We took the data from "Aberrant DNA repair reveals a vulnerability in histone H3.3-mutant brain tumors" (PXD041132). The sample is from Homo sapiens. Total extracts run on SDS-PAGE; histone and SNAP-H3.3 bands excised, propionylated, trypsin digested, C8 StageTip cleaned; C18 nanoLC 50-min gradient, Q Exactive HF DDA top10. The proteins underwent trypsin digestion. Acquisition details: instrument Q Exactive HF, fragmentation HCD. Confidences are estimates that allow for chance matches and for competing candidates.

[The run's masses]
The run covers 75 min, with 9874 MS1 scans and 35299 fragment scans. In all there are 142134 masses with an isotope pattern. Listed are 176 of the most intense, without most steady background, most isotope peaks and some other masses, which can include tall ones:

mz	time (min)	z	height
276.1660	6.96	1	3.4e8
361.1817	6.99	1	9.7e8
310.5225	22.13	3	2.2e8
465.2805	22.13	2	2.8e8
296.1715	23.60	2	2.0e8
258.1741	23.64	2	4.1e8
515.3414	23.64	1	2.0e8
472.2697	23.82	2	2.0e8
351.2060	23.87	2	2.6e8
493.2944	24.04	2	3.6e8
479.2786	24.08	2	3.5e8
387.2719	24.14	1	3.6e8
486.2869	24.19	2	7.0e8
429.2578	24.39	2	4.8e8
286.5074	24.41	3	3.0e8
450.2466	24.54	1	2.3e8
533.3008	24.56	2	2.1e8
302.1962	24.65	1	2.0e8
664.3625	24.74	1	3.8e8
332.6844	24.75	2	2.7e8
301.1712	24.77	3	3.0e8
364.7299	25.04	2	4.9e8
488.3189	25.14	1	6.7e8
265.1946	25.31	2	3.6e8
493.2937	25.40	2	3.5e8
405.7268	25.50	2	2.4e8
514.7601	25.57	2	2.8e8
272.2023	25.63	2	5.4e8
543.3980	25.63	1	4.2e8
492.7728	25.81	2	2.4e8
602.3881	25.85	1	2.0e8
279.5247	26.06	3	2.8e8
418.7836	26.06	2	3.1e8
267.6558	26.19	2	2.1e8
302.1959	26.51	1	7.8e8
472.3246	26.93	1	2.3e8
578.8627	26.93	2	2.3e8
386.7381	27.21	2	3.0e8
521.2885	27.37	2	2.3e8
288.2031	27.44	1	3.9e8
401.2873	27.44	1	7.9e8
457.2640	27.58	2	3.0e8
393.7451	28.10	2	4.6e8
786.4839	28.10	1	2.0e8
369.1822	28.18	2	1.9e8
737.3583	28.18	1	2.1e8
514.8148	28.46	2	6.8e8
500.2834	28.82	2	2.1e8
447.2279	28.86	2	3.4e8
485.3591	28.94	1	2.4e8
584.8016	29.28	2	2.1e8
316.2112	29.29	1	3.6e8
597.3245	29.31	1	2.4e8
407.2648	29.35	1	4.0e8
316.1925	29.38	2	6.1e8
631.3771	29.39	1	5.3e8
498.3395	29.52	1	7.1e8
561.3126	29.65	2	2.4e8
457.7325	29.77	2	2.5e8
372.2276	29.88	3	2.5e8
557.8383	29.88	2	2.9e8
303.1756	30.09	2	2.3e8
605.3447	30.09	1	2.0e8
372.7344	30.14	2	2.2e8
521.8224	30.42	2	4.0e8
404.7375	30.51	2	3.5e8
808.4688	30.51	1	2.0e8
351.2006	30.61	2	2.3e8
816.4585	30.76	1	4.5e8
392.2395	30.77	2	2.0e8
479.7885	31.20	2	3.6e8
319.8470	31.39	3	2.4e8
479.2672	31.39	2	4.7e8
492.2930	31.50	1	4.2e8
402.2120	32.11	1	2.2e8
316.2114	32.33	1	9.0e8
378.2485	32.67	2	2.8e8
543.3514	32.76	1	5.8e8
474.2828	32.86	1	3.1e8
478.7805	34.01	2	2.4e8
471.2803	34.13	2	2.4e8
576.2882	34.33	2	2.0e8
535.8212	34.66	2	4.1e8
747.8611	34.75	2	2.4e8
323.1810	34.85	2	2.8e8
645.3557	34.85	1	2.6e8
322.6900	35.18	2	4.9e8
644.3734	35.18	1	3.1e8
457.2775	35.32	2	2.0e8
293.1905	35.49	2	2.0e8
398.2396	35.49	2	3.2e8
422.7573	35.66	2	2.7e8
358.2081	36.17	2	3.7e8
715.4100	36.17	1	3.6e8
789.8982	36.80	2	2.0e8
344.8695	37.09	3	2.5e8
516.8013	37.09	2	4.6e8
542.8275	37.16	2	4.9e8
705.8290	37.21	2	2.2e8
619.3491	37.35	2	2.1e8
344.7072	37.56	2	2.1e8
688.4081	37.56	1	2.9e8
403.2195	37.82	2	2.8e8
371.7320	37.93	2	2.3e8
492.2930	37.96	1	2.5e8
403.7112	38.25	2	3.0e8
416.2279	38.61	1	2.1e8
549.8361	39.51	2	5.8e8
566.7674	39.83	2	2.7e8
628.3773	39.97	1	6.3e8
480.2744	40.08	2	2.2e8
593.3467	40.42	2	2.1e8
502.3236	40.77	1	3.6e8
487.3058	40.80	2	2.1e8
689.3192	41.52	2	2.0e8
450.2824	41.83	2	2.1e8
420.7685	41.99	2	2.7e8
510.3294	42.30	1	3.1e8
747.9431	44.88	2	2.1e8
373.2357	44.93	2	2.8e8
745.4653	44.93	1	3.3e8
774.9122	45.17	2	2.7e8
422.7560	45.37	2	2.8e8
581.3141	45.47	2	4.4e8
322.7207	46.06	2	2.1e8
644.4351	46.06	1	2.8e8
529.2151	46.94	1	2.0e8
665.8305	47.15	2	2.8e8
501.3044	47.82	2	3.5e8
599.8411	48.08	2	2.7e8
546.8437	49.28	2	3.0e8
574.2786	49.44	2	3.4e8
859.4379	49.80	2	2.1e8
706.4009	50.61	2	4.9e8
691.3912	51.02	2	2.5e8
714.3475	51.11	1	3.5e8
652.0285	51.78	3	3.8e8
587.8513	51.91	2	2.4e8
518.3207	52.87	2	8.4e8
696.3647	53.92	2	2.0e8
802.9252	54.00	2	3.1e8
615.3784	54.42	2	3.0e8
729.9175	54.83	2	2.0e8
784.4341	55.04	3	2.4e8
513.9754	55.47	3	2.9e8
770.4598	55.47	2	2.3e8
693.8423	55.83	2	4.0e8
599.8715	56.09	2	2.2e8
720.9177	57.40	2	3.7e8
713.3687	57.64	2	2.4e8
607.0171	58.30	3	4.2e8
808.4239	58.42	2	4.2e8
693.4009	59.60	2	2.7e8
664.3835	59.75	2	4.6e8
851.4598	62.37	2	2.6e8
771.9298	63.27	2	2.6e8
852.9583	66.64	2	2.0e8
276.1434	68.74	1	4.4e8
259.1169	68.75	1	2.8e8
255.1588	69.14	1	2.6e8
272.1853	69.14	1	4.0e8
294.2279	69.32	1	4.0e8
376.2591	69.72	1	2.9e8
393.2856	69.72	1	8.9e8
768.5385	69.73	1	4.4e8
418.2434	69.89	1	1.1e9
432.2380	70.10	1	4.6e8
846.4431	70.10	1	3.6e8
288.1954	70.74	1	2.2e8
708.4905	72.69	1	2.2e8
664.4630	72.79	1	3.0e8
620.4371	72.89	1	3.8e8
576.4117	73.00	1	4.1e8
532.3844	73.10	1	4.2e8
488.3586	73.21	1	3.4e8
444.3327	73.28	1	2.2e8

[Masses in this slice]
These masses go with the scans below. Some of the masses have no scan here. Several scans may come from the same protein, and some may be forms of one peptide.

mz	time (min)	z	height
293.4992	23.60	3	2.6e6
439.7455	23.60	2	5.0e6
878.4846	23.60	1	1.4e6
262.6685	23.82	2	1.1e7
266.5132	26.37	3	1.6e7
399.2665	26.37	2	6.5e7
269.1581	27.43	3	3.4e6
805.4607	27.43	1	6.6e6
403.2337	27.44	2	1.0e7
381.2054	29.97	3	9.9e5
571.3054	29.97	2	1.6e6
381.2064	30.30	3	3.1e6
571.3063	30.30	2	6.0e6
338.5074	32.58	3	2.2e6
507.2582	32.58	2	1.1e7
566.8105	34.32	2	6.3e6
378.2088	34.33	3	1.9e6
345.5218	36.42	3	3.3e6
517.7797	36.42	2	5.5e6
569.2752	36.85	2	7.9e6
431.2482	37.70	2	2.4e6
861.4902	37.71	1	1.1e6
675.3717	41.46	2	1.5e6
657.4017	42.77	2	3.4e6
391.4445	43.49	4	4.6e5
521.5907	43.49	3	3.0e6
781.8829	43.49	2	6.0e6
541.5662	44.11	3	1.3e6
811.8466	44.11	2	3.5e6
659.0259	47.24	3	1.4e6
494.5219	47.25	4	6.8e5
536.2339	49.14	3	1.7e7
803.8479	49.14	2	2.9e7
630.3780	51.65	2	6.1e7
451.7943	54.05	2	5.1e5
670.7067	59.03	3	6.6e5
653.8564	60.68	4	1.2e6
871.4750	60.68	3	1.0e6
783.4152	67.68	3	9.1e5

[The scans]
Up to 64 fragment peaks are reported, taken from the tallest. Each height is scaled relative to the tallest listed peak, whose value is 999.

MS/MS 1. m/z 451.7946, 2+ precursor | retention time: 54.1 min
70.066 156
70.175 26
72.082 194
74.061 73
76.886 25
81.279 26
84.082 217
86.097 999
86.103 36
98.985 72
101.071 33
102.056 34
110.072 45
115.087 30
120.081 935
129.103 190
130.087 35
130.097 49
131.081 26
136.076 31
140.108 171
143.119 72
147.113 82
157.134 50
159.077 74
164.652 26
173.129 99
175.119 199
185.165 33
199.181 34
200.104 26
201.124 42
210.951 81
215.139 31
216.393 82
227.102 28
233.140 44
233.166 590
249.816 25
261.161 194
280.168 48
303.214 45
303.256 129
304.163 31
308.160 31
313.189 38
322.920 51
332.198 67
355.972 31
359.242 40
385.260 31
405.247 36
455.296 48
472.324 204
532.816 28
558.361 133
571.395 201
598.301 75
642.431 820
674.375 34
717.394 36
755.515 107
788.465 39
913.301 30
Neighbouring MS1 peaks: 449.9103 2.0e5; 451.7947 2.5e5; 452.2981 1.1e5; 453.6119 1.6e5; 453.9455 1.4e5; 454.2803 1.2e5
Fragment assignments: 175.12 = y1, 359.24 = y2, 472.32 = y3, 571.40 = y4, 642.43 = y5, 755.52 = y6, 261.16 = b2, 332.20 = b3, 455.30 = y3-NH3, 233.17 = a2, 72.08 = imm V, 86.10 = imm L/I, 120.08 = imm F
First choice: FLAVLK(prop)R 90%
Source protein: Estradiol 17-beta-dehydrogenase 11 (HSD17B11, Q8NBQ5)

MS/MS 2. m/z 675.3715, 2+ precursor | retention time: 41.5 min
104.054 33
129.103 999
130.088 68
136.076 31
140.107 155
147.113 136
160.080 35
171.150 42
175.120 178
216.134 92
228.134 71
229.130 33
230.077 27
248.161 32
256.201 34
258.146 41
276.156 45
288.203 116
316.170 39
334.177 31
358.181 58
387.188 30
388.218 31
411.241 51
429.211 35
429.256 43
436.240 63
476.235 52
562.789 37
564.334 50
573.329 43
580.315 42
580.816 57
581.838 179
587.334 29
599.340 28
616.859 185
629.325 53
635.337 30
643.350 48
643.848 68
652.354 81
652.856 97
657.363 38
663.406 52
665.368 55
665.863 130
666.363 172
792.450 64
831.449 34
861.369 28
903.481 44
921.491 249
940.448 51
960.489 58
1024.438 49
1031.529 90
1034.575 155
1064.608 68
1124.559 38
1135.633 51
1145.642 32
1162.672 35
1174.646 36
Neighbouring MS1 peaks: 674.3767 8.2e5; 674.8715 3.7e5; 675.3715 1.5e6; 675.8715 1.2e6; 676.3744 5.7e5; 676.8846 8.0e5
Fragment assignments: -
First choice: no confident match

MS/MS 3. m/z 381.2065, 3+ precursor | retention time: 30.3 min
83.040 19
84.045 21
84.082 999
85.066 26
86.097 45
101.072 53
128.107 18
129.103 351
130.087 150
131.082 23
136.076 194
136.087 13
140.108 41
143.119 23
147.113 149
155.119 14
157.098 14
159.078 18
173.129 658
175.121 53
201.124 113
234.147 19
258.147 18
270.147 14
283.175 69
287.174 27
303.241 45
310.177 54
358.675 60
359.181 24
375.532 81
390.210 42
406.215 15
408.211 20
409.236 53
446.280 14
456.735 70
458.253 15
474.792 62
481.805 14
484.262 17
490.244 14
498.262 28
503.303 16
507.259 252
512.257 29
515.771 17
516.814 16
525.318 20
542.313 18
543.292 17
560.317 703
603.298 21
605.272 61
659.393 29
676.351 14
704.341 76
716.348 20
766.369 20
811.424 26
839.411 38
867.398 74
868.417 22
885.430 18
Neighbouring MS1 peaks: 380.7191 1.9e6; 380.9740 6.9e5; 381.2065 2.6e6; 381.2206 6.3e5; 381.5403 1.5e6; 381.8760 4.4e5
Fragment assignments: 147.11 = y1, 310.18 = y2, 811.42 = y6, 406.22 = y6++, 456.74 = y7++, 507.26 = y8++, 498.26 = b8++, 129.10 = y1-H2O, 130.09 = y1-NH3, 157.10 = b3-H2O++, 716.35 = b6-NH3, 358.68 = b6-NH3++, 408.21 = b7-NH3++, 375.53 = precursor-NH3+++, 490.24 = internal TTMR, 84.08 = imm K-NH3, 136.08 = imm Y
First choice: KTTMRDVYK 98%
Source protein: Rab GDP dissociation inhibitor beta (GDI2, P50395)

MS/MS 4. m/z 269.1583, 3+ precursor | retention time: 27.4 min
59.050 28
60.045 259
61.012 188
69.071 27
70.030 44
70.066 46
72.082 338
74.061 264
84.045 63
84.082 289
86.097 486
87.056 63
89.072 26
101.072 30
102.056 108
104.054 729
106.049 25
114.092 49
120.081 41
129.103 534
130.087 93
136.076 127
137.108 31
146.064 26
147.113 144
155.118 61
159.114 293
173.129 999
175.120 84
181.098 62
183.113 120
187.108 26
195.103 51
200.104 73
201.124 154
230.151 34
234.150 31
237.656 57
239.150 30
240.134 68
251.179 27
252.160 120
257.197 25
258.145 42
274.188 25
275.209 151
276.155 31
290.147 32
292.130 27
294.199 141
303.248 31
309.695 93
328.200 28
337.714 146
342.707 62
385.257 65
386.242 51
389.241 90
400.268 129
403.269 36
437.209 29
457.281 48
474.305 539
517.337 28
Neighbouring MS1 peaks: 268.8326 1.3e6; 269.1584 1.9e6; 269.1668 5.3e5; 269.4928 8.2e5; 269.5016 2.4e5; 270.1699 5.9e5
Fragment assignments: 147.11 = y1, 74.06 = y1++, 275.21 = y2, 403.27 = y3, 474.31 = y4, 237.66 = y4++, 294.20 = y5++, 337.71 = y6++, 129.10 = y1-H2O, 130.09 = y1-NH3, 257.20 = y2-H2O, 385.26 = y3-H2O, 386.24 = y3-NH3, 457.28 = y4-NH3, 328.20 = internal AQK, 60.05 = imm S, 84.05 = imm Q-NH3, 84.08 = imm K-NH3, 86.10 = imm L/I, 101.07 = imm Q, 104.05 = imm M
First choice: MSLAQKK 99%
Source protein: Large ribosomal subunit protein uL18 (RPL5, P46777)

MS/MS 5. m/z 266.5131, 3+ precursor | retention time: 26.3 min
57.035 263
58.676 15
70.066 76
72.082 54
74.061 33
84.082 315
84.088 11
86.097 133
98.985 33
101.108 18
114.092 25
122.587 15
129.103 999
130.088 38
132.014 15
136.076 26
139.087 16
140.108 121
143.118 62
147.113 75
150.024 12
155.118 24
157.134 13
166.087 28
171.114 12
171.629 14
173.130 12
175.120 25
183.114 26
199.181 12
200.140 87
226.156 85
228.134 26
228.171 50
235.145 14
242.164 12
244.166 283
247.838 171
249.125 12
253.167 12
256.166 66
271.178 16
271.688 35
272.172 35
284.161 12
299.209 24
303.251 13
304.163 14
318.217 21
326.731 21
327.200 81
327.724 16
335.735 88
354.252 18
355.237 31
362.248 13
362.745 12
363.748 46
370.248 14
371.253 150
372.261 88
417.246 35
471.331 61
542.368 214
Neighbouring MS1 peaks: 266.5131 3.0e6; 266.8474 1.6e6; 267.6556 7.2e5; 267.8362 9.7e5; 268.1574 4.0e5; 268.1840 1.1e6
Fragment assignments: 147.11 = y1, 74.06 = y1++, 244.17 = y2, 122.59 = y2++, 372.26 = y3, 471.33 = y4, 226.16 = b2, 327.20 = b3, 129.10 = y1-H2O, 130.09 = y1-NH3, 354.25 = y3-H2O, 355.24 = y3-NH3, 299.21 = a3, 70.07 = imm P, 72.08 = imm V, 84.08 = imm K-NH3, 101.11 = imm K
First choice: PKTVKPK 60%

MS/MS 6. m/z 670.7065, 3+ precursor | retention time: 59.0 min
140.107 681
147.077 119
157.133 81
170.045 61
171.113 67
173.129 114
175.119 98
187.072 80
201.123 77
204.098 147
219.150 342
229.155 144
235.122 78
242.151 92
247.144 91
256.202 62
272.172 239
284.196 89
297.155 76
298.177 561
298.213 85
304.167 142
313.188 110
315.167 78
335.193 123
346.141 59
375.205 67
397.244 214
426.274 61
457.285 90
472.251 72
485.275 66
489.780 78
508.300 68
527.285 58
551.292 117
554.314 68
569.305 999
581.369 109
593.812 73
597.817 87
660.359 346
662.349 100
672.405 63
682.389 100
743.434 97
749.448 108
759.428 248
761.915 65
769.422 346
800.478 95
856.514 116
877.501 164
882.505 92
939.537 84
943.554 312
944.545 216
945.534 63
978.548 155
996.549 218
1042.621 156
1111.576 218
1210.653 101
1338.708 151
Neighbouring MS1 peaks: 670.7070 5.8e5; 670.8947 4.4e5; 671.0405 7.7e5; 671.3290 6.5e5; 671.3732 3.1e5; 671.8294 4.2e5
Fragment assignments: 335.19 = y3, 472.25 = y4, 569.31 = y5, 682.39 = y6, 769.42 = y7, 882.51 = y8, 939.54 = y9, 996.55 = y10, 1111.58 = y11, 1210.65 = y12, 1338.71 = y14, 761.92 = y15++, 247.14 = b2, 304.17 = b3, 375.21 = b4, 672.41 = b6, 551.29 = y5-H2O, 978.55 = y10-H2O, 527.29 = b11-H2O++, 219.15 = a2, 242.15 = internal GAL, 298.18 = internal SIP, 313.19 = internal K(prop)GA, 315.17 = internal GGLS, 426.27 = internal GALK(prop)
First choice: VFGALK(prop)GAVDGGLSIPHSTK 90%
Source protein: Large ribosomal subunit protein uL18 (RPL5, P46777)

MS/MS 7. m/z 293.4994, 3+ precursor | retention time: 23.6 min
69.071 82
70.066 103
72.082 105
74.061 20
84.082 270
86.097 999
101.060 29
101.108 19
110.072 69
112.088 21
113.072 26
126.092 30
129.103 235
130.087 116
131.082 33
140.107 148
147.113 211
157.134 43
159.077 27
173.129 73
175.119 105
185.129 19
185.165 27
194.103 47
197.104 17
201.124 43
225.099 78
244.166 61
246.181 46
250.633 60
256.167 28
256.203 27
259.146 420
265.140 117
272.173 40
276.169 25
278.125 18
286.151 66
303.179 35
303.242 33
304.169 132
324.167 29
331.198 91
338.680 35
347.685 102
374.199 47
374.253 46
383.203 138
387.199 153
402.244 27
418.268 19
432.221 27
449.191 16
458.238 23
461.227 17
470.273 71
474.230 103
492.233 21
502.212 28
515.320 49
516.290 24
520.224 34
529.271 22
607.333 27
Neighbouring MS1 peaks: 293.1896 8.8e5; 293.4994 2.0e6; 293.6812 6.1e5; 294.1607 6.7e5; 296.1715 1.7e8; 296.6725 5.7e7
Fragment assignments: 147.11 = y1, 74.06 = y1++, 246.18 = y2, 470.27 = y4, 607.33 = y5, 304.17 = y5++, 347.69 = y6++, 383.20 = y7++, 185.13 = b2, 129.10 = y1-H2O, 130.09 = y1-NH3, 338.68 = y6-H2O++, 374.20 = y7-H2O++, 157.13 = a2, 244.17 = a3, 131.08 = internal AS-CO, 159.08 = internal AS, 197.10 = internal SH-CO, 225.10 = internal SH, 324.17 = internal SHV, 449.19 = internal SHSH, 461.23 = internal HSHV, 72.08 = imm V, 84.08 = imm K-NH3, 86.10 = imm L/I, 101.11 = imm K, 110.07 = imm H
First choice: IASHSHVK 99%
Source protein: RuvB-like 1 (RUVBL1, Q9Y265)

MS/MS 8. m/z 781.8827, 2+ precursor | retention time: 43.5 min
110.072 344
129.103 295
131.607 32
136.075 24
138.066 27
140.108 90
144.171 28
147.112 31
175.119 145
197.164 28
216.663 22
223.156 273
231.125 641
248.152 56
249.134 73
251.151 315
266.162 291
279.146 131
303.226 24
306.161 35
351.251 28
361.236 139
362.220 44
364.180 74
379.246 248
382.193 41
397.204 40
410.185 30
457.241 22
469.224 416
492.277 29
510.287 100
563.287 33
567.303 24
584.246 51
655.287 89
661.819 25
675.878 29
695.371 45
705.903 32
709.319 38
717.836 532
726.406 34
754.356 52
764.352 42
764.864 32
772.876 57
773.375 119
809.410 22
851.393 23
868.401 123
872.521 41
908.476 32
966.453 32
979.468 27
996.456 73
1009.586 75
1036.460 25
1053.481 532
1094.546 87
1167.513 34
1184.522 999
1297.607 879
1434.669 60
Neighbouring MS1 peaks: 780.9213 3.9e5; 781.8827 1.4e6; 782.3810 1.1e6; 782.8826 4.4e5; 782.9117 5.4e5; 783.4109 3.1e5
Fragment assignments: 175.12 = y1, 306.16 = y2, 469.22 = y3, 584.25 = y4, 655.29 = y5, 754.36 = y6, 868.40 = y7, 996.46 = y8, 1053.48 = y9, 1184.52 = y10, 1297.61 = y11, 1434.67 = y12, 717.84 = y12++, 266.16 = b2, 379.25 = b3, 510.29 = b4, 567.30 = b5, 695.37 = b6, 809.41 = b7, 908.48 = b8, 1094.55 = b10, 1036.46 = y9-NH3, 709.32 = y12-NH3++, 248.15 = b2-H2O, 249.13 = b2-NH3, 361.24 = b3-H2O, 362.22 = b3-NH3, 492.28 = b4-H2O, 351.25 = a3, 772.88 = precursor-H2O++, 773.38 = precursor-NH3++, 223.16 = internal HI-CO, 251.15 = internal HI, 382.19 = internal HIM, 110.07 = imm H, 136.08 = imm Y
First choice: KHIMGQNVADYMR 99%
Source protein: Large ribosomal subunit protein uL18 (RPL5, P46777)

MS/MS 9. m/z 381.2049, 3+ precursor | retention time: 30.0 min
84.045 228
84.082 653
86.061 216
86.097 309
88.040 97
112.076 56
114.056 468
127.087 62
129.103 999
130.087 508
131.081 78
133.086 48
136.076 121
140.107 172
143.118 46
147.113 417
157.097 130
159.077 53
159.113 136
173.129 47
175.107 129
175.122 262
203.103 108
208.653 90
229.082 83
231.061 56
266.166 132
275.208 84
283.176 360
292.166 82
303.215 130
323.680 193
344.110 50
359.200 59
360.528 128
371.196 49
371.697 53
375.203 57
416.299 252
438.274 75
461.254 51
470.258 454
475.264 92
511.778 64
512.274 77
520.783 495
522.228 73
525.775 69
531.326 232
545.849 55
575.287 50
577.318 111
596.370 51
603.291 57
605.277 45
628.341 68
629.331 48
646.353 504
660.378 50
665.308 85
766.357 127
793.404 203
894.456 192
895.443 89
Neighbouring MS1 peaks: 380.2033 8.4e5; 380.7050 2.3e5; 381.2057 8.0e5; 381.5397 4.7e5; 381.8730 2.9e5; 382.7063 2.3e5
Fragment assignments: 147.11 = y1, 275.21 = y2, 438.27 = y3, 470.26 = y7++, 520.78 = y8++, 203.10 = b2, 605.28 = b5, 129.10 = y1-H2O, 130.09 = y1-NH3, 461.25 = y7-H2O++, 511.78 = y8-H2O++, 512.27 = y8-NH3++, 175.11 = a2, 375.20 = precursor-H2O+++, 84.08 = imm K-NH3, 88.04 = imm D, 136.08 = imm Y
First choice: TTMRDVYKK 99%
Source protein: Rab GDP dissociation inhibitor beta (GDI2, P50395)

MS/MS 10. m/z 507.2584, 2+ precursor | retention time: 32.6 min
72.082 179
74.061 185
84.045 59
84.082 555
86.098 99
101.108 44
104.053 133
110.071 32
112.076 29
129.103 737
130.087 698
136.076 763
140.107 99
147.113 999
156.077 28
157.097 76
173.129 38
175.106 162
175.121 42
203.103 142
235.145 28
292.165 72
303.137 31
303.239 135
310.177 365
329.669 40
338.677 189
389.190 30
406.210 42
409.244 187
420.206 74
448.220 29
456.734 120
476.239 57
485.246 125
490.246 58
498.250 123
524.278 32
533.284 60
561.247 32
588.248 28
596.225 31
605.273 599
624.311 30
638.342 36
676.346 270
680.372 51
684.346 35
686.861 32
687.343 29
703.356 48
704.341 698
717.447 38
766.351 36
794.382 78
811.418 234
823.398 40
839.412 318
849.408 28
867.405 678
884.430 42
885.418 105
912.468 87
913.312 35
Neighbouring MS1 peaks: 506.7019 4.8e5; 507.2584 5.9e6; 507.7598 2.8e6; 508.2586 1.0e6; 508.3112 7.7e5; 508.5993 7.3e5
Relative to scan 9, this peptide measures about 128.09 Da lighter. Shared peaks include that scan's b2, b5 and y1. Moved by the same mass, divided by the ion's charge: scan 9's y3 to 310.18 (y2 here), y7++ to 406.21 (y6++ here), y8++ to 456.73 (y7++ here).
Fragment assignments: 147.11 = y1, 310.18 = y2, 409.24 = y3, 524.28 = y4, 680.37 = y5, 811.42 = y6, 406.21 = y6++, 912.47 = y7, 456.73 = y7++, 203.10 = b2, 490.25 = b4, 605.27 = b5, 303.14 = b5++, 704.34 = b6, 867.41 = b7, 129.10 = y1-H2O, 130.09 = y1-NH3, 292.17 = y2-H2O, 794.38 = y6-NH3, 448.22 = y7-NH3++, 588.25 = b5-NH3, 74.06 = a1, 175.11 = a2, 676.35 = a6, 839.41 = a7, 498.25 = precursor-H2O++, 72.08 = imm V, 84.08 = imm K-NH3, 101.11 = imm K, 104.05 = imm M, 136.08 = imm Y
First choice: TTMRDVYK 99%
Source protein: Rab GDP dissociation inhibitor beta (GDI2, P50395)

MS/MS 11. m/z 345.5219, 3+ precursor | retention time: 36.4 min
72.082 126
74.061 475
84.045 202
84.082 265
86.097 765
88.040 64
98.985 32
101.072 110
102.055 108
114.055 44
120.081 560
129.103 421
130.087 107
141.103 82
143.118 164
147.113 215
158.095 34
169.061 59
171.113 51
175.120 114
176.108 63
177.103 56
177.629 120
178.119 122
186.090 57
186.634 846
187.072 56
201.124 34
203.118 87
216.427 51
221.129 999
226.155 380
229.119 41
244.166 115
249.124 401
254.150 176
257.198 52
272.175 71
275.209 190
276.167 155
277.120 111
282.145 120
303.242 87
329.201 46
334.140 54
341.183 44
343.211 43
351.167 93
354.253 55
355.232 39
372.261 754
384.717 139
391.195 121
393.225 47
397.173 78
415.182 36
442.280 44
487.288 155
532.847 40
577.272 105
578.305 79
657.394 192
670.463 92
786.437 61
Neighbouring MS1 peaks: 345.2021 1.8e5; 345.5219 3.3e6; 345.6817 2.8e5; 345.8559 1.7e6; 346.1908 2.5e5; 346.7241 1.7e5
Fragment assignments: 147.11 = y1, 74.06 = y1++, 275.21 = y2, 372.26 = y3, 186.63 = y3++, 487.29 = y4, 657.39 = y6, 329.20 = y6++, 786.44 = y7, 249.12 = b2, 129.10 = y1-H2O, 130.09 = y1-NH3, 257.20 = y2-H2O, 354.25 = y3-H2O, 355.23 = y3-NH3, 178.12 = y3-NH3++, 384.72 = y7-H2O++, 221.13 = a2, 143.12 = internal GI-CO, 169.06 = internal EG-H2O, 171.11 = internal GI, 187.07 = internal EG, 201.12 = internal ID-CO, 226.16 = internal PK, 229.12 = internal ID, 277.12 = internal FE, 334.14 = internal FEG, 341.18 = internal DPK, 415.18 = internal EGID, 84.05 = imm E-H2O, 84.08 = imm K-NH3, 86.10 = imm L/I, 88.04 = imm D, 102.06 = imm E, 120.08 = imm F
First choice: TFEGIDPKK 99%
Source protein: Rab GDP dissociation inhibitor beta (GDI2, P50395)

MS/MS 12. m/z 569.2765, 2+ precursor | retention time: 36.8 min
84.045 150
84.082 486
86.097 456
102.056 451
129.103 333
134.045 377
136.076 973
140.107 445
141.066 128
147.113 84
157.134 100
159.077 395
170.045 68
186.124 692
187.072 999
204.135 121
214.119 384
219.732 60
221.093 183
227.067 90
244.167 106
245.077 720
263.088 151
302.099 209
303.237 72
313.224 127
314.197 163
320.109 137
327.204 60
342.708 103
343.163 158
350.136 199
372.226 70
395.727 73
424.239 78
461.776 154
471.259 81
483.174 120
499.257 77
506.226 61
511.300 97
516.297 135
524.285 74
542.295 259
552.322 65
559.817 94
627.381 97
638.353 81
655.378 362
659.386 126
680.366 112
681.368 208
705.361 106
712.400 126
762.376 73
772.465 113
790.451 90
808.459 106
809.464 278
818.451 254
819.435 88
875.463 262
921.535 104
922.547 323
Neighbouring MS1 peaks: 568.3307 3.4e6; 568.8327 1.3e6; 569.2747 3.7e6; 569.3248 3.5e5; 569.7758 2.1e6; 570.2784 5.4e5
Fragment assignments: 134.05 = y1, 263.09 = y2, 320.11 = y3, 483.17 = y4, 313.22 = b2, 542.30 = b4, 655.38 = b5, 875.46 = b7, 245.08 = y2-H2O, 302.10 = y3-H2O, 524.29 = b4-H2O, 638.35 = b5-NH3, 627.38 = a5, 343.16 = internal NDI, 350.14 = internal YGE, 506.23 = internal NDIY, 84.05 = imm E-H2O, 84.08 = imm K-NH3, 86.10 = imm L/I, 102.06 = imm E, 136.08 = imm Y
First choice: KK(prop)NDIYGED 85%
Source protein: Rab GDP dissociation inhibitor beta (GDI2, P50395)

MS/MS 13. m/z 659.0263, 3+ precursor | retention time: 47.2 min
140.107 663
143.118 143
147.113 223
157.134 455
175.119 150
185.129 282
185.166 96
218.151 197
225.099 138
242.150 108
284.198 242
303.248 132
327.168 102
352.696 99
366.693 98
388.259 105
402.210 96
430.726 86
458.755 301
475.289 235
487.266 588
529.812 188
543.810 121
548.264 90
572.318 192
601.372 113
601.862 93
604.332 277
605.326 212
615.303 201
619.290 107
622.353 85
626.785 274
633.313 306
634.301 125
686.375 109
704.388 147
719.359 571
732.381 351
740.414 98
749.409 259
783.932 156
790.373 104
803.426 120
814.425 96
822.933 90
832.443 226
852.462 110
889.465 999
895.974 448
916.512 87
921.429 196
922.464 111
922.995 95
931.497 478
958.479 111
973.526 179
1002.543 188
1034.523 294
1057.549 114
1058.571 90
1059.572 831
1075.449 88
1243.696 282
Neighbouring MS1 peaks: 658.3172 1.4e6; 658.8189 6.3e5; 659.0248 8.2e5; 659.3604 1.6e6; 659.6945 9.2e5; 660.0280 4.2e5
Compared with scan 7, this peptide measures about 1096.58 Da heavier. The peaks in common include scan 7's b2 and y1. Moved by the same mass, divided by the ion's charge: scan 7's y1++ to 622.35 (y12++ here), y5++ to 852.46 (y16++ here), y6++ to 895.97 (y17++ here), y7++ to 931.50 (y18++ here).
Fragment assignments: 147.11 = y1, 218.15 = y2, 388.26 = y4, 475.29 = y5, 604.33 = y6, 719.36 = y7, 832.44 = y8, 889.47 = y9, 1002.54 = y10, 1059.57 = y11, 1243.70 = y12, 622.35 = y12++, 740.41 = y14++, 783.93 = y15++, 852.46 = y16++, 895.97 = y17++, 931.50 = y18++, 185.13 = b2, 633.31 = b6, 732.38 = b7, 366.69 = b7++, 916.51 = b8, 458.76 = b8++, 973.53 = b9, 487.27 = b9++, 543.81 = b10++, 572.32 = b11++, 686.38 = b13++, 814.43 = y8-H2O, 615.30 = b6-H2O, 157.13 = a2, 704.39 = a7, 225.10 = internal SH, 242.15 = internal K(prop)G, 284.20 = internal VK(prop)
First choice: IASHSHVK(prop)GLGLDESGLAK 90%
Source protein: RuvB-like 1 (RUVBL1, Q9Y265)

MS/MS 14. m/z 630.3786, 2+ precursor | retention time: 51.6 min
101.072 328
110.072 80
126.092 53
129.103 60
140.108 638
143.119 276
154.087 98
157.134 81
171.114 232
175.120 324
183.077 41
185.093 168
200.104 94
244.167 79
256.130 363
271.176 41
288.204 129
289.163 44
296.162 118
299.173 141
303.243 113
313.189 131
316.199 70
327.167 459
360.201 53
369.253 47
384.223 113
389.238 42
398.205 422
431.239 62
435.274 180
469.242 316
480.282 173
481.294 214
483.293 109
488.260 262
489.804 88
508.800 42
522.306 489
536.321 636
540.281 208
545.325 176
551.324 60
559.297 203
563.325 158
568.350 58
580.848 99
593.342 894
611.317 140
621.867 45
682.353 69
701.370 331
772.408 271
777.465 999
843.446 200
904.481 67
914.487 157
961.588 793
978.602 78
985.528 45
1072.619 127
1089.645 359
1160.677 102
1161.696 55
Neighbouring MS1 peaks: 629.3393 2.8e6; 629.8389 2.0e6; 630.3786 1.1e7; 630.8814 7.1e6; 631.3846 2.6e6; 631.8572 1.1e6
Fragment assignments: 175.12 = y1, 288.20 = y2, 435.27 = y3, 522.31 = y4, 593.34 = y5, 777.47 = y6, 389.24 = y6++, 961.59 = y7, 481.29 = y7++, 1089.65 = y8, 545.33 = y8++, 1160.68 = y9, 580.85 = y9++, 171.11 = b2, 299.17 = b3, 483.29 = b4, 1072.62 = y8-NH3, 536.32 = y8-H2O++, 143.12 = a2, 271.18 = a3, 621.87 = precursor-NH3++, 200.10 = internal AQ, 313.19 = internal QK(prop), 369.25 = internal K(prop)K(prop), 384.22 = internal AQK(prop), 568.35 = internal AQK(prop)K(prop), 101.07 = imm Q
First choice: VAQK(prop)K(prop)ASFLR 90%
Source protein: Large ribosomal subunit protein uL18 (RPL5, P46777)

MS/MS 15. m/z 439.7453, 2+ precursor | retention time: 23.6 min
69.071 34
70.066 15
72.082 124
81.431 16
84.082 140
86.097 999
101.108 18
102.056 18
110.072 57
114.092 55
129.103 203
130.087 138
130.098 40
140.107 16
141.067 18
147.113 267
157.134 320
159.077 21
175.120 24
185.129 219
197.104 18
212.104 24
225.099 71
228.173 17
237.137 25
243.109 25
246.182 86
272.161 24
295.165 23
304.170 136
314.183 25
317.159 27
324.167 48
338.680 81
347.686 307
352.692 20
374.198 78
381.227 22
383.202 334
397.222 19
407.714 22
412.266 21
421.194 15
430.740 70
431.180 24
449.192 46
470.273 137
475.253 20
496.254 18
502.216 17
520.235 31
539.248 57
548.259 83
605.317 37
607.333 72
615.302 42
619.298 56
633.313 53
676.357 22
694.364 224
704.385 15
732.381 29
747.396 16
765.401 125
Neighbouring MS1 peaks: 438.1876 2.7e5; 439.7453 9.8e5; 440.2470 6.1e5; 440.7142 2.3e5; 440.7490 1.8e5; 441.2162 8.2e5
The same neutral mass as scan 7, at another charge and at about the same time. Shared peaks include that scan's b2, y1, y2, y4, y5, y5++, y6++ and y7++.
Fragment assignments: 147.11 = y1, 246.18 = y2, 470.27 = y4, 607.33 = y5, 304.17 = y5++, 694.36 = y6, 347.69 = y6++, 765.40 = y7, 383.20 = y7++, 185.13 = b2, 272.16 = b3, 496.25 = b5, 633.31 = b6, 317.16 = b6++, 732.38 = b7, 129.10 = y1-H2O, 130.09 = y1-NH3, 228.17 = y2-H2O, 295.17 = y5-H2O++, 676.36 = y6-H2O, 338.68 = y6-H2O++, 747.40 = y7-H2O, 374.20 = y7-H2O++, 615.30 = b6-H2O, 157.13 = a2, 605.32 = a6, 704.39 = a7, 430.74 = precursor-H2O++, 141.07 = internal AS-H2O, 159.08 = internal AS, 197.10 = internal SH-CO, 225.10 = internal SH, 237.14 = internal HV, 324.17 = internal SHV, 449.19 = internal SHSH, 72.08 = imm V, 84.08 = imm K-NH3, 86.10 = imm L/I, 101.11 = imm K, 110.07 = imm H
First choice: IASHSHVK 99%
Source protein: RuvB-like 1 (RUVBL1, Q9Y265)

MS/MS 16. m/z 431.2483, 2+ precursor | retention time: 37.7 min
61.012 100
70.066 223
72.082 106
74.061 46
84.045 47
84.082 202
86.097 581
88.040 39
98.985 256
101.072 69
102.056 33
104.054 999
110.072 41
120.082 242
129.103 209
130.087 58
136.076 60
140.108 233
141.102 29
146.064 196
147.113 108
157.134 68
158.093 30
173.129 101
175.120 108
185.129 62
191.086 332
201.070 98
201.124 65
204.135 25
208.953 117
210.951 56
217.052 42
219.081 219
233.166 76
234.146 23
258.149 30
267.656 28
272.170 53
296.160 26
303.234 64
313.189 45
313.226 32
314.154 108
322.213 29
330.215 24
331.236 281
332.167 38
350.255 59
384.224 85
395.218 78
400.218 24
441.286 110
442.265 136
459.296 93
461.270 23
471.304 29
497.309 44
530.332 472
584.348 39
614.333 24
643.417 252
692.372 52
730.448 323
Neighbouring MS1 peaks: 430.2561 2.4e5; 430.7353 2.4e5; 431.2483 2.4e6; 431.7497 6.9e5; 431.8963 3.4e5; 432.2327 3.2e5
Compared with scan 4, the neutral mass is about 56.03 Da heavier. The peaks in common include that scan's y1. Moved by the same mass, divided by the ion's charge: that scan's y2 to 331.24, y3 to 459.30, y4 to 530.33, y5++ to 322.21.
Fragment assignments: 147.11 = y1, 331.24 = y2, 459.30 = y3, 530.33 = y4, 643.42 = y5, 322.21 = y5++, 730.45 = y6, 219.08 = b2, 332.17 = b3, 129.10 = y1-H2O, 130.09 = y1-NH3, 313.23 = y2-H2O, 441.29 = y3-H2O, 442.27 = y3-NH3, 201.07 = b2-H2O, 314.15 = b3-H2O, 191.09 = a2, 157.13 = internal LA-CO, 173.13 = internal SL-CO, 185.13 = internal LA, 201.12 = internal SL, 313.19 = internal QK(prop), 384.22 = internal AQK(prop), 400.22 = internal SLAQ, 497.31 = internal LAQK(prop), 84.05 = imm Q-NH3, 84.08 = imm K-NH3, 86.10 = imm L/I, 101.07 = imm Q, 104.05 = imm M
First choice: MSLAQK(prop)K 90%
Source protein: Large ribosomal subunit protein uL18 (RPL5, P46777)

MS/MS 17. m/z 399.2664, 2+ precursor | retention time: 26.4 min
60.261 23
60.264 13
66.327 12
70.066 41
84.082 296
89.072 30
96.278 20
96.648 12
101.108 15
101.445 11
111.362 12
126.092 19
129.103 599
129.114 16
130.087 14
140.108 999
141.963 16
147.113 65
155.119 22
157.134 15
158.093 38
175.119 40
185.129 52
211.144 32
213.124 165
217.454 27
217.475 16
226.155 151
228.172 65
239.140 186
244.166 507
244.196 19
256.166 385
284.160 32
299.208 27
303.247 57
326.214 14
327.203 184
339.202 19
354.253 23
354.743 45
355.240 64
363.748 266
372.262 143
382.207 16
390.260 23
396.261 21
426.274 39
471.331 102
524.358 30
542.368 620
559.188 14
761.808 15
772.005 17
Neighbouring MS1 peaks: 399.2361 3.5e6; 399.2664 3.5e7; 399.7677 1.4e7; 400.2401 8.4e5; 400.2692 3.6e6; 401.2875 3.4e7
Fragment assignments: 147.11 = y1, 244.17 = y2, 372.26 = y3, 471.33 = y4, 226.16 = b2, 327.20 = b3, 426.27 = b4, 326.21 = b6++, 129.10 = y1-H2O, 130.09 = y1-NH3, 354.25 = y3-H2O, 299.21 = a3, 390.26 = precursor-H2O++, 70.07 = imm P, 84.08 = imm K-NH3, 101.11 = imm K
First choice: PKTVKPK 70%

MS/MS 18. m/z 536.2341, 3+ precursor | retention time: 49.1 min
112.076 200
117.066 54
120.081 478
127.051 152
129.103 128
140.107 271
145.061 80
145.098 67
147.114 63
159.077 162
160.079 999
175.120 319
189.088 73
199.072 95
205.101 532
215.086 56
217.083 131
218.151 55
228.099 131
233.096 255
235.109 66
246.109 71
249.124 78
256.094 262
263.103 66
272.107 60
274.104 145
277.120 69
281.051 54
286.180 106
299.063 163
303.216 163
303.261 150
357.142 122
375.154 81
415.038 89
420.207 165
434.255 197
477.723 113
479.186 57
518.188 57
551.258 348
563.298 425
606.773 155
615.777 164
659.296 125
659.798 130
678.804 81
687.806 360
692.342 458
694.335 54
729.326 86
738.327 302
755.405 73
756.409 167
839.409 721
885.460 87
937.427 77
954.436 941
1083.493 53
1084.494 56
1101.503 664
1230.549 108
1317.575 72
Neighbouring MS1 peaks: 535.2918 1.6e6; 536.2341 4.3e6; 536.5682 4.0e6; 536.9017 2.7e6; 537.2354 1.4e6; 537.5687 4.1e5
Fragment assignments: 175.12 = y1, 303.22 = y2, 434.26 = y3, 563.30 = y4, 692.34 = y5, 839.41 = y6, 420.21 = y6++, 954.44 = y7, 477.72 = y7++, 1101.50 = y8, 551.26 = y8++, 1230.55 = y9, 615.78 = y9++, 1317.58 = y10, 659.30 = y10++, 687.81 = y11++, 738.33 = y12++, 233.10 = b2, 1083.49 = y8-H2O, 606.77 = y9-H2O++, 678.80 = y11-H2O++, 729.33 = y12-H2O++, 215.09 = b2-H2O, 272.11 = b3-H2O, 205.10 = a2, 117.07 = internal GS-CO, 127.05 = internal GS-H2O, 145.06 = internal GS, 159.08 = internal TG, 189.09 = internal SE-CO, 199.07 = internal SE-H2O, 217.08 = internal SE, 228.10 = internal TGS-H2O, 235.11 = internal FD-CO, 246.11 = internal TGS, 249.12 = internal EF-CO, 256.09 = internal GSE-H2O, 263.10 = internal FD, 274.10 = internal GSE, 277.12 = internal EF, 375.15 = internal TGSE, 120.08 = imm F, 659.80 = y10++ isotope, 1084.49 = y8-H2O isotope
First choice: MTGSEFDFEEMKR 99%
Source protein: Rab GDP dissociation inhibitor beta (GDI2, P50395)

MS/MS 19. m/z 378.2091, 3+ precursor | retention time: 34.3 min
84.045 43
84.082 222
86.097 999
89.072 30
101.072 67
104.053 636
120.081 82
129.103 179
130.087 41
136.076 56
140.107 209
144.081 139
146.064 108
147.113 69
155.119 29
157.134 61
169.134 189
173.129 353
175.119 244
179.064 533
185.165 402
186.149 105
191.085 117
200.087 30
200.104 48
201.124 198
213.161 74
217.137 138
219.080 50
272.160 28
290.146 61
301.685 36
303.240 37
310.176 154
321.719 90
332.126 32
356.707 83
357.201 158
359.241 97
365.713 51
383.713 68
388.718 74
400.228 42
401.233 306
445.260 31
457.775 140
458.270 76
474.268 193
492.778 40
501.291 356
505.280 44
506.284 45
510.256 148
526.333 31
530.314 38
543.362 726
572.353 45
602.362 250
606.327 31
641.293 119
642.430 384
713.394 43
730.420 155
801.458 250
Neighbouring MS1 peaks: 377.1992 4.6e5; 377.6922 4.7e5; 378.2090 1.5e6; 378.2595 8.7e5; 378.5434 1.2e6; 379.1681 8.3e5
Against scan 16, the neutral mass is about 271.12 Da heavier. The peaks in common include that scan's b2. Shifted by that mass, divided by the ion's charge: that scan's y2 to 602.36 (y4 here), y3 to 730.42 (y5 here), y4 to 801.46 (y6 here), y5++ to 457.78 (y7++ here).
Fragment assignments: 175.12 = y1, 290.15 = y2, 474.27 = y3, 602.36 = y4, 301.69 = y4++, 730.42 = y5, 365.71 = y5++, 801.46 = y6, 401.23 = y6++, 457.78 = y7++, 501.29 = y8++, 219.08 = b2, 713.39 = y5-NH3, 356.71 = y5-H2O++, 357.20 = y5-NH3++, 492.78 = y8-NH3++, 191.09 = a2, 173.13 = internal SL-CO, 200.10 = internal AQ, 201.12 = internal SL, 272.16 = internal SLA, 84.05 = imm Q-NH3, 84.08 = imm K-NH3, 86.10 = imm L/I, 101.07 = imm Q, 104.05 = imm M
First choice: MSLAQKK(prop)DR 85%; else MSLAQK(prop)KDR 5%
Source protein: Large ribosomal subunit protein uL18 (RPL5, P46777)

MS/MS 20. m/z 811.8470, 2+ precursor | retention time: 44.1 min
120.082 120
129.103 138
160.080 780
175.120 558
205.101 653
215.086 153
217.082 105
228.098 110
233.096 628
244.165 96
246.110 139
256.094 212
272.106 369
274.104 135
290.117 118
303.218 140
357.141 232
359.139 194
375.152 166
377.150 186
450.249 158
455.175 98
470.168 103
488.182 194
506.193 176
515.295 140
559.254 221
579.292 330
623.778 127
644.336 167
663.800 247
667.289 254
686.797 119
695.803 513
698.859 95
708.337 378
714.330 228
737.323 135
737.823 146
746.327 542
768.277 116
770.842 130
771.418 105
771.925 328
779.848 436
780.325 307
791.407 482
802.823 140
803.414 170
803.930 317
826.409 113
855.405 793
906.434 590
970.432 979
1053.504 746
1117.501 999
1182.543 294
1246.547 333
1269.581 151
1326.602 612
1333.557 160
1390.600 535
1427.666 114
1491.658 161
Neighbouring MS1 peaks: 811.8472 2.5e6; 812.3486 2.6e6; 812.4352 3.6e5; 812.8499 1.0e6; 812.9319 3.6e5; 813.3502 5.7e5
Relative to scan 18, the neutral mass is about 16.00 Da heavier. Shared peaks include scan 18's b2, y1 and y2. Moved by the same mass: that scan's y3 to 450.25, y4 to 579.29, y5 to 708.34, y6 to 855.41, y7 to 970.43.
Fragment assignments: 175.12 = y1, 303.22 = y2, 450.25 = y3, 579.29 = y4, 708.34 = y5, 855.41 = y6, 970.43 = y7, 1117.50 = y8, 559.25 = y8++, 1246.55 = y9, 623.78 = y9++, 667.29 = y10++, 1390.60 = y11, 695.80 = y11++, 1491.66 = y12, 746.33 = y12++, 233.10 = b2, 290.12 = b3, 377.15 = b4, 506.19 = b5, 515.30 = y4-CH4SO, 644.34 = y5-CH4SO, 791.41 = y6-CH4SO, 906.43 = y7-CH4SO, 1053.50 = y8-CH4SO, 1182.54 = y9-CH4SO, 1269.58 = y10-CH4SO, 1326.60 = y11-CH4SO, 663.80 = y11-CH4SO++, 686.80 = y11-H2O++, 714.33 = y12-CH4SO++, 737.32 = y12-H2O++, 215.09 = b2-H2O, 272.11 = b3-H2O, 359.14 = b4-H2O, 488.18 = b5-H2O, 205.10 = a2, 779.85 = precursor-CH4SO++, 217.08 = internal SE, 228.10 = internal TGS-H2O, 246.11 = internal TGS, 256.09 = internal GSE-H2O, 274.10 = internal GSE, 375.15 = internal TGSE, 120.08 = imm F, 737.82 = y12-H2O++ isotope
First choice: MTGSEFDFEEM(ox)KR 99%
Source protein: Rab GDP dissociation inhibitor beta (GDI2, P50395)

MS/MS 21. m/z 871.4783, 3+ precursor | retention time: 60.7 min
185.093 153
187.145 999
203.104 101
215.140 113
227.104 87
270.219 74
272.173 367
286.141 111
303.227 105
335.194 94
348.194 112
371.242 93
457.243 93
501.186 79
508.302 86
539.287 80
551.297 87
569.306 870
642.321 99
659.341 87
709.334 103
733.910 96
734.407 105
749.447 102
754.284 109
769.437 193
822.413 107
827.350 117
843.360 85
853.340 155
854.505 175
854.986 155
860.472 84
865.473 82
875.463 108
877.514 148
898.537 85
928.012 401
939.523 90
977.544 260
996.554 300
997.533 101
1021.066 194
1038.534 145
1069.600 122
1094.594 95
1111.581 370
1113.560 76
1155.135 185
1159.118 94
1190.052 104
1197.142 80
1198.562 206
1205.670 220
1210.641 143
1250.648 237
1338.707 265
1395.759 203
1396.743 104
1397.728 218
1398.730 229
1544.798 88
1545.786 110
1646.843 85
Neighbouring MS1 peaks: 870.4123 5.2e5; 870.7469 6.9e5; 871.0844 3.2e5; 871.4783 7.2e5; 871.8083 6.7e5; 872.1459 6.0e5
Against scan 6, this peptide measures about 602.32 Da heavier. Recurring here: scan 6's y3, y5, y9, y10, y11, y12 and y14.
Fragment assignments: 335.19 = y3, 569.31 = y5, 939.52 = y9, 996.55 = y10, 1111.58 = y11, 1210.64 = y12, 1338.71 = y14, 733.91 = y15++, 928.01 = y19++, 977.54 = y20++, 1069.60 = y21++, 1155.14 = y23++, 1205.67 = y24++, 203.10 = b2, 659.34 = b6, 551.30 = y5-H2O, 1197.14 = y24-NH3++, 185.09 = b2-H2O, 286.14 = b3-H2O, 642.32 = b6-NH3, 865.47 = precursor-H2O+++, 457.24 = internal TGNK(prop), 734.41 = y15++ isotope
First choice: TTTGNK(prop)VFGALKGAVDGGLSIPHSTK 90%
Source protein: Large ribosomal subunit protein uL18 (RPL5, P46777)

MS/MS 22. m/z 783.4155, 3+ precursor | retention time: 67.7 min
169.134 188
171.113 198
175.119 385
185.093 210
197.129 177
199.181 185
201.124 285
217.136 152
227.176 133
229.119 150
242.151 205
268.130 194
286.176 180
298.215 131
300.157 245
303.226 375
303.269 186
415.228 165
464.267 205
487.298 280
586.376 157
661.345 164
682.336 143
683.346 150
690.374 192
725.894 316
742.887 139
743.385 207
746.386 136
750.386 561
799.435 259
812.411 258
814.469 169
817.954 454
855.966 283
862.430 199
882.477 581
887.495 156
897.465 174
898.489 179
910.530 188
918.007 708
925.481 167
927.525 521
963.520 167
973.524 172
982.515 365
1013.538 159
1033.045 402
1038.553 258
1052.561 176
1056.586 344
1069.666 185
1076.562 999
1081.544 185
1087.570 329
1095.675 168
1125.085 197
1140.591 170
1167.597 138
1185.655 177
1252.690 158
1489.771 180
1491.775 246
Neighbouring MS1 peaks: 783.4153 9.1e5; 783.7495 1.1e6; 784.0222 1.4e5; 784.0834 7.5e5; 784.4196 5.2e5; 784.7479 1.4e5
Fragment assignments: 175.12 = y1, 690.37 = y11++, 725.89 = y12++, 817.95 = y14++, 882.48 = y15++, 918.01 = y16++, 982.52 = y17++, 1033.05 = y18++, 1076.56 = y19++, 1125.09 = y20++, 197.13 = b2, 1087.57 = b20++, 887.50 = y6-NH3, 973.52 = y17-H2O++, 169.13 = a2
First choice: VPSTEAEALASSLMGLFEK(prop)RR 75%
Source protein: Rab GDP dissociation inhibitor beta (GDI2, P50395), if the peptide is right

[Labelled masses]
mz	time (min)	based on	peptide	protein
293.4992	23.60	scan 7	IASHSHVK	RUVBL1
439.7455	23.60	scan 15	IASHSHVK	RUVBL1
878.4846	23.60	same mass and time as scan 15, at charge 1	IASHSHVK	RUVBL1
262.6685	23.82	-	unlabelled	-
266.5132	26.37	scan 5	PKTVKPK (uncertain)	-
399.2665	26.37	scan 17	PKTVKPK (uncertain)	-
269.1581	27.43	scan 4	MSLAQKK	RPL5
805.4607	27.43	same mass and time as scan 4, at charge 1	MSLAQKK	RPL5
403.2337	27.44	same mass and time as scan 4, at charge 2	MSLAQKK	RPL5
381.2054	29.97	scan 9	TTMRDVYKK	GDI2
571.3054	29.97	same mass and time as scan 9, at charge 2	TTMRDVYKK	GDI2
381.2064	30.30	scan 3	KTTMRDVYK	GDI2
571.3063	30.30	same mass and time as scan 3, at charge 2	KTTMRDVYK	GDI2
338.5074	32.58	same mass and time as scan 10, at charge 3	TTMRDVYK	GDI2
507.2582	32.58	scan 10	TTMRDVYK	GDI2
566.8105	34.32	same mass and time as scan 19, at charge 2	MSLAQKK(prop)DR (site uncertain)	RPL5
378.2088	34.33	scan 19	MSLAQKK(prop)DR (site uncertain)	RPL5
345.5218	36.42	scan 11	TFEGIDPKK	GDI2
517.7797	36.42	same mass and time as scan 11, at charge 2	TFEGIDPKK	GDI2
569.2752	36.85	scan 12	KK(prop)NDIYGED	GDI2
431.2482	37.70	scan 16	MSLAQK(prop)K	RPL5
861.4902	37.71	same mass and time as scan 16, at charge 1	MSLAQK(prop)K	RPL5
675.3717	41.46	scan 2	unlabelled	-
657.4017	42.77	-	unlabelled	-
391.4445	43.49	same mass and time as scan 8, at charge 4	KHIMGQNVADYMR	RPL5
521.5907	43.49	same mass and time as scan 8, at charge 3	KHIMGQNVADYMR	RPL5
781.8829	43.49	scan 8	KHIMGQNVADYMR	RPL5
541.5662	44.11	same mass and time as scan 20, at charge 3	MTGSEFDFEEM(ox)KR	GDI2
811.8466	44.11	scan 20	MTGSEFDFEEM(ox)KR	GDI2
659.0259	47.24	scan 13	IASHSHVK(prop)GLGLDESGLAK	RUVBL1
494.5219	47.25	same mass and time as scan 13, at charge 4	IASHSHVK(prop)GLGLDESGLAK	RUVBL1
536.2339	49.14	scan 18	MTGSEFDFEEMKR	GDI2
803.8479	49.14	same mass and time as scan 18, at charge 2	MTGSEFDFEEMKR	GDI2
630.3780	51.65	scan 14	VAQK(prop)K(prop)ASFLR	RPL5
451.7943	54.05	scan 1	FLAVLK(prop)R	HSD17B11
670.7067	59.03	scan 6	VFGALK(prop)GAVDGGLSIPHSTK	RPL5
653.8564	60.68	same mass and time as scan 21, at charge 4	TTTGNK(prop)VFGALKGAVDGGLSIPHSTK	RPL5
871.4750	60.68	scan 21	TTTGNK(prop)VFGALKGAVDGGLSIPHSTK	RPL5
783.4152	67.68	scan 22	VPSTEAEALASSLMGLFEK(prop)RR (uncertain)	GDI2, if the peptide is right

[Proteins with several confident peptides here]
- Scans 3, 9, 10, 11, 12, 18 and 20: 6 peptides of Rab GDP dissociation inhibitor beta (GDI2, P50395). These scans cover residues 157-174 and 424-445 of its 445 residues. Scan 22 may belong here too.
- Scans 4, 6, 8, 14, 16, 19 and 21: 6 peptides of Large ribosomal subunit protein uL18 (RPL5, P46777). These scans cover residues 153-178, 197-209 and 271-289 of its 297 residues.
- Scans 7, 13 and 15: 2 peptides of RuvB-like 1 (RUVBL1, Q9Y265). These scans cover residues 15-33 of its 456 residues.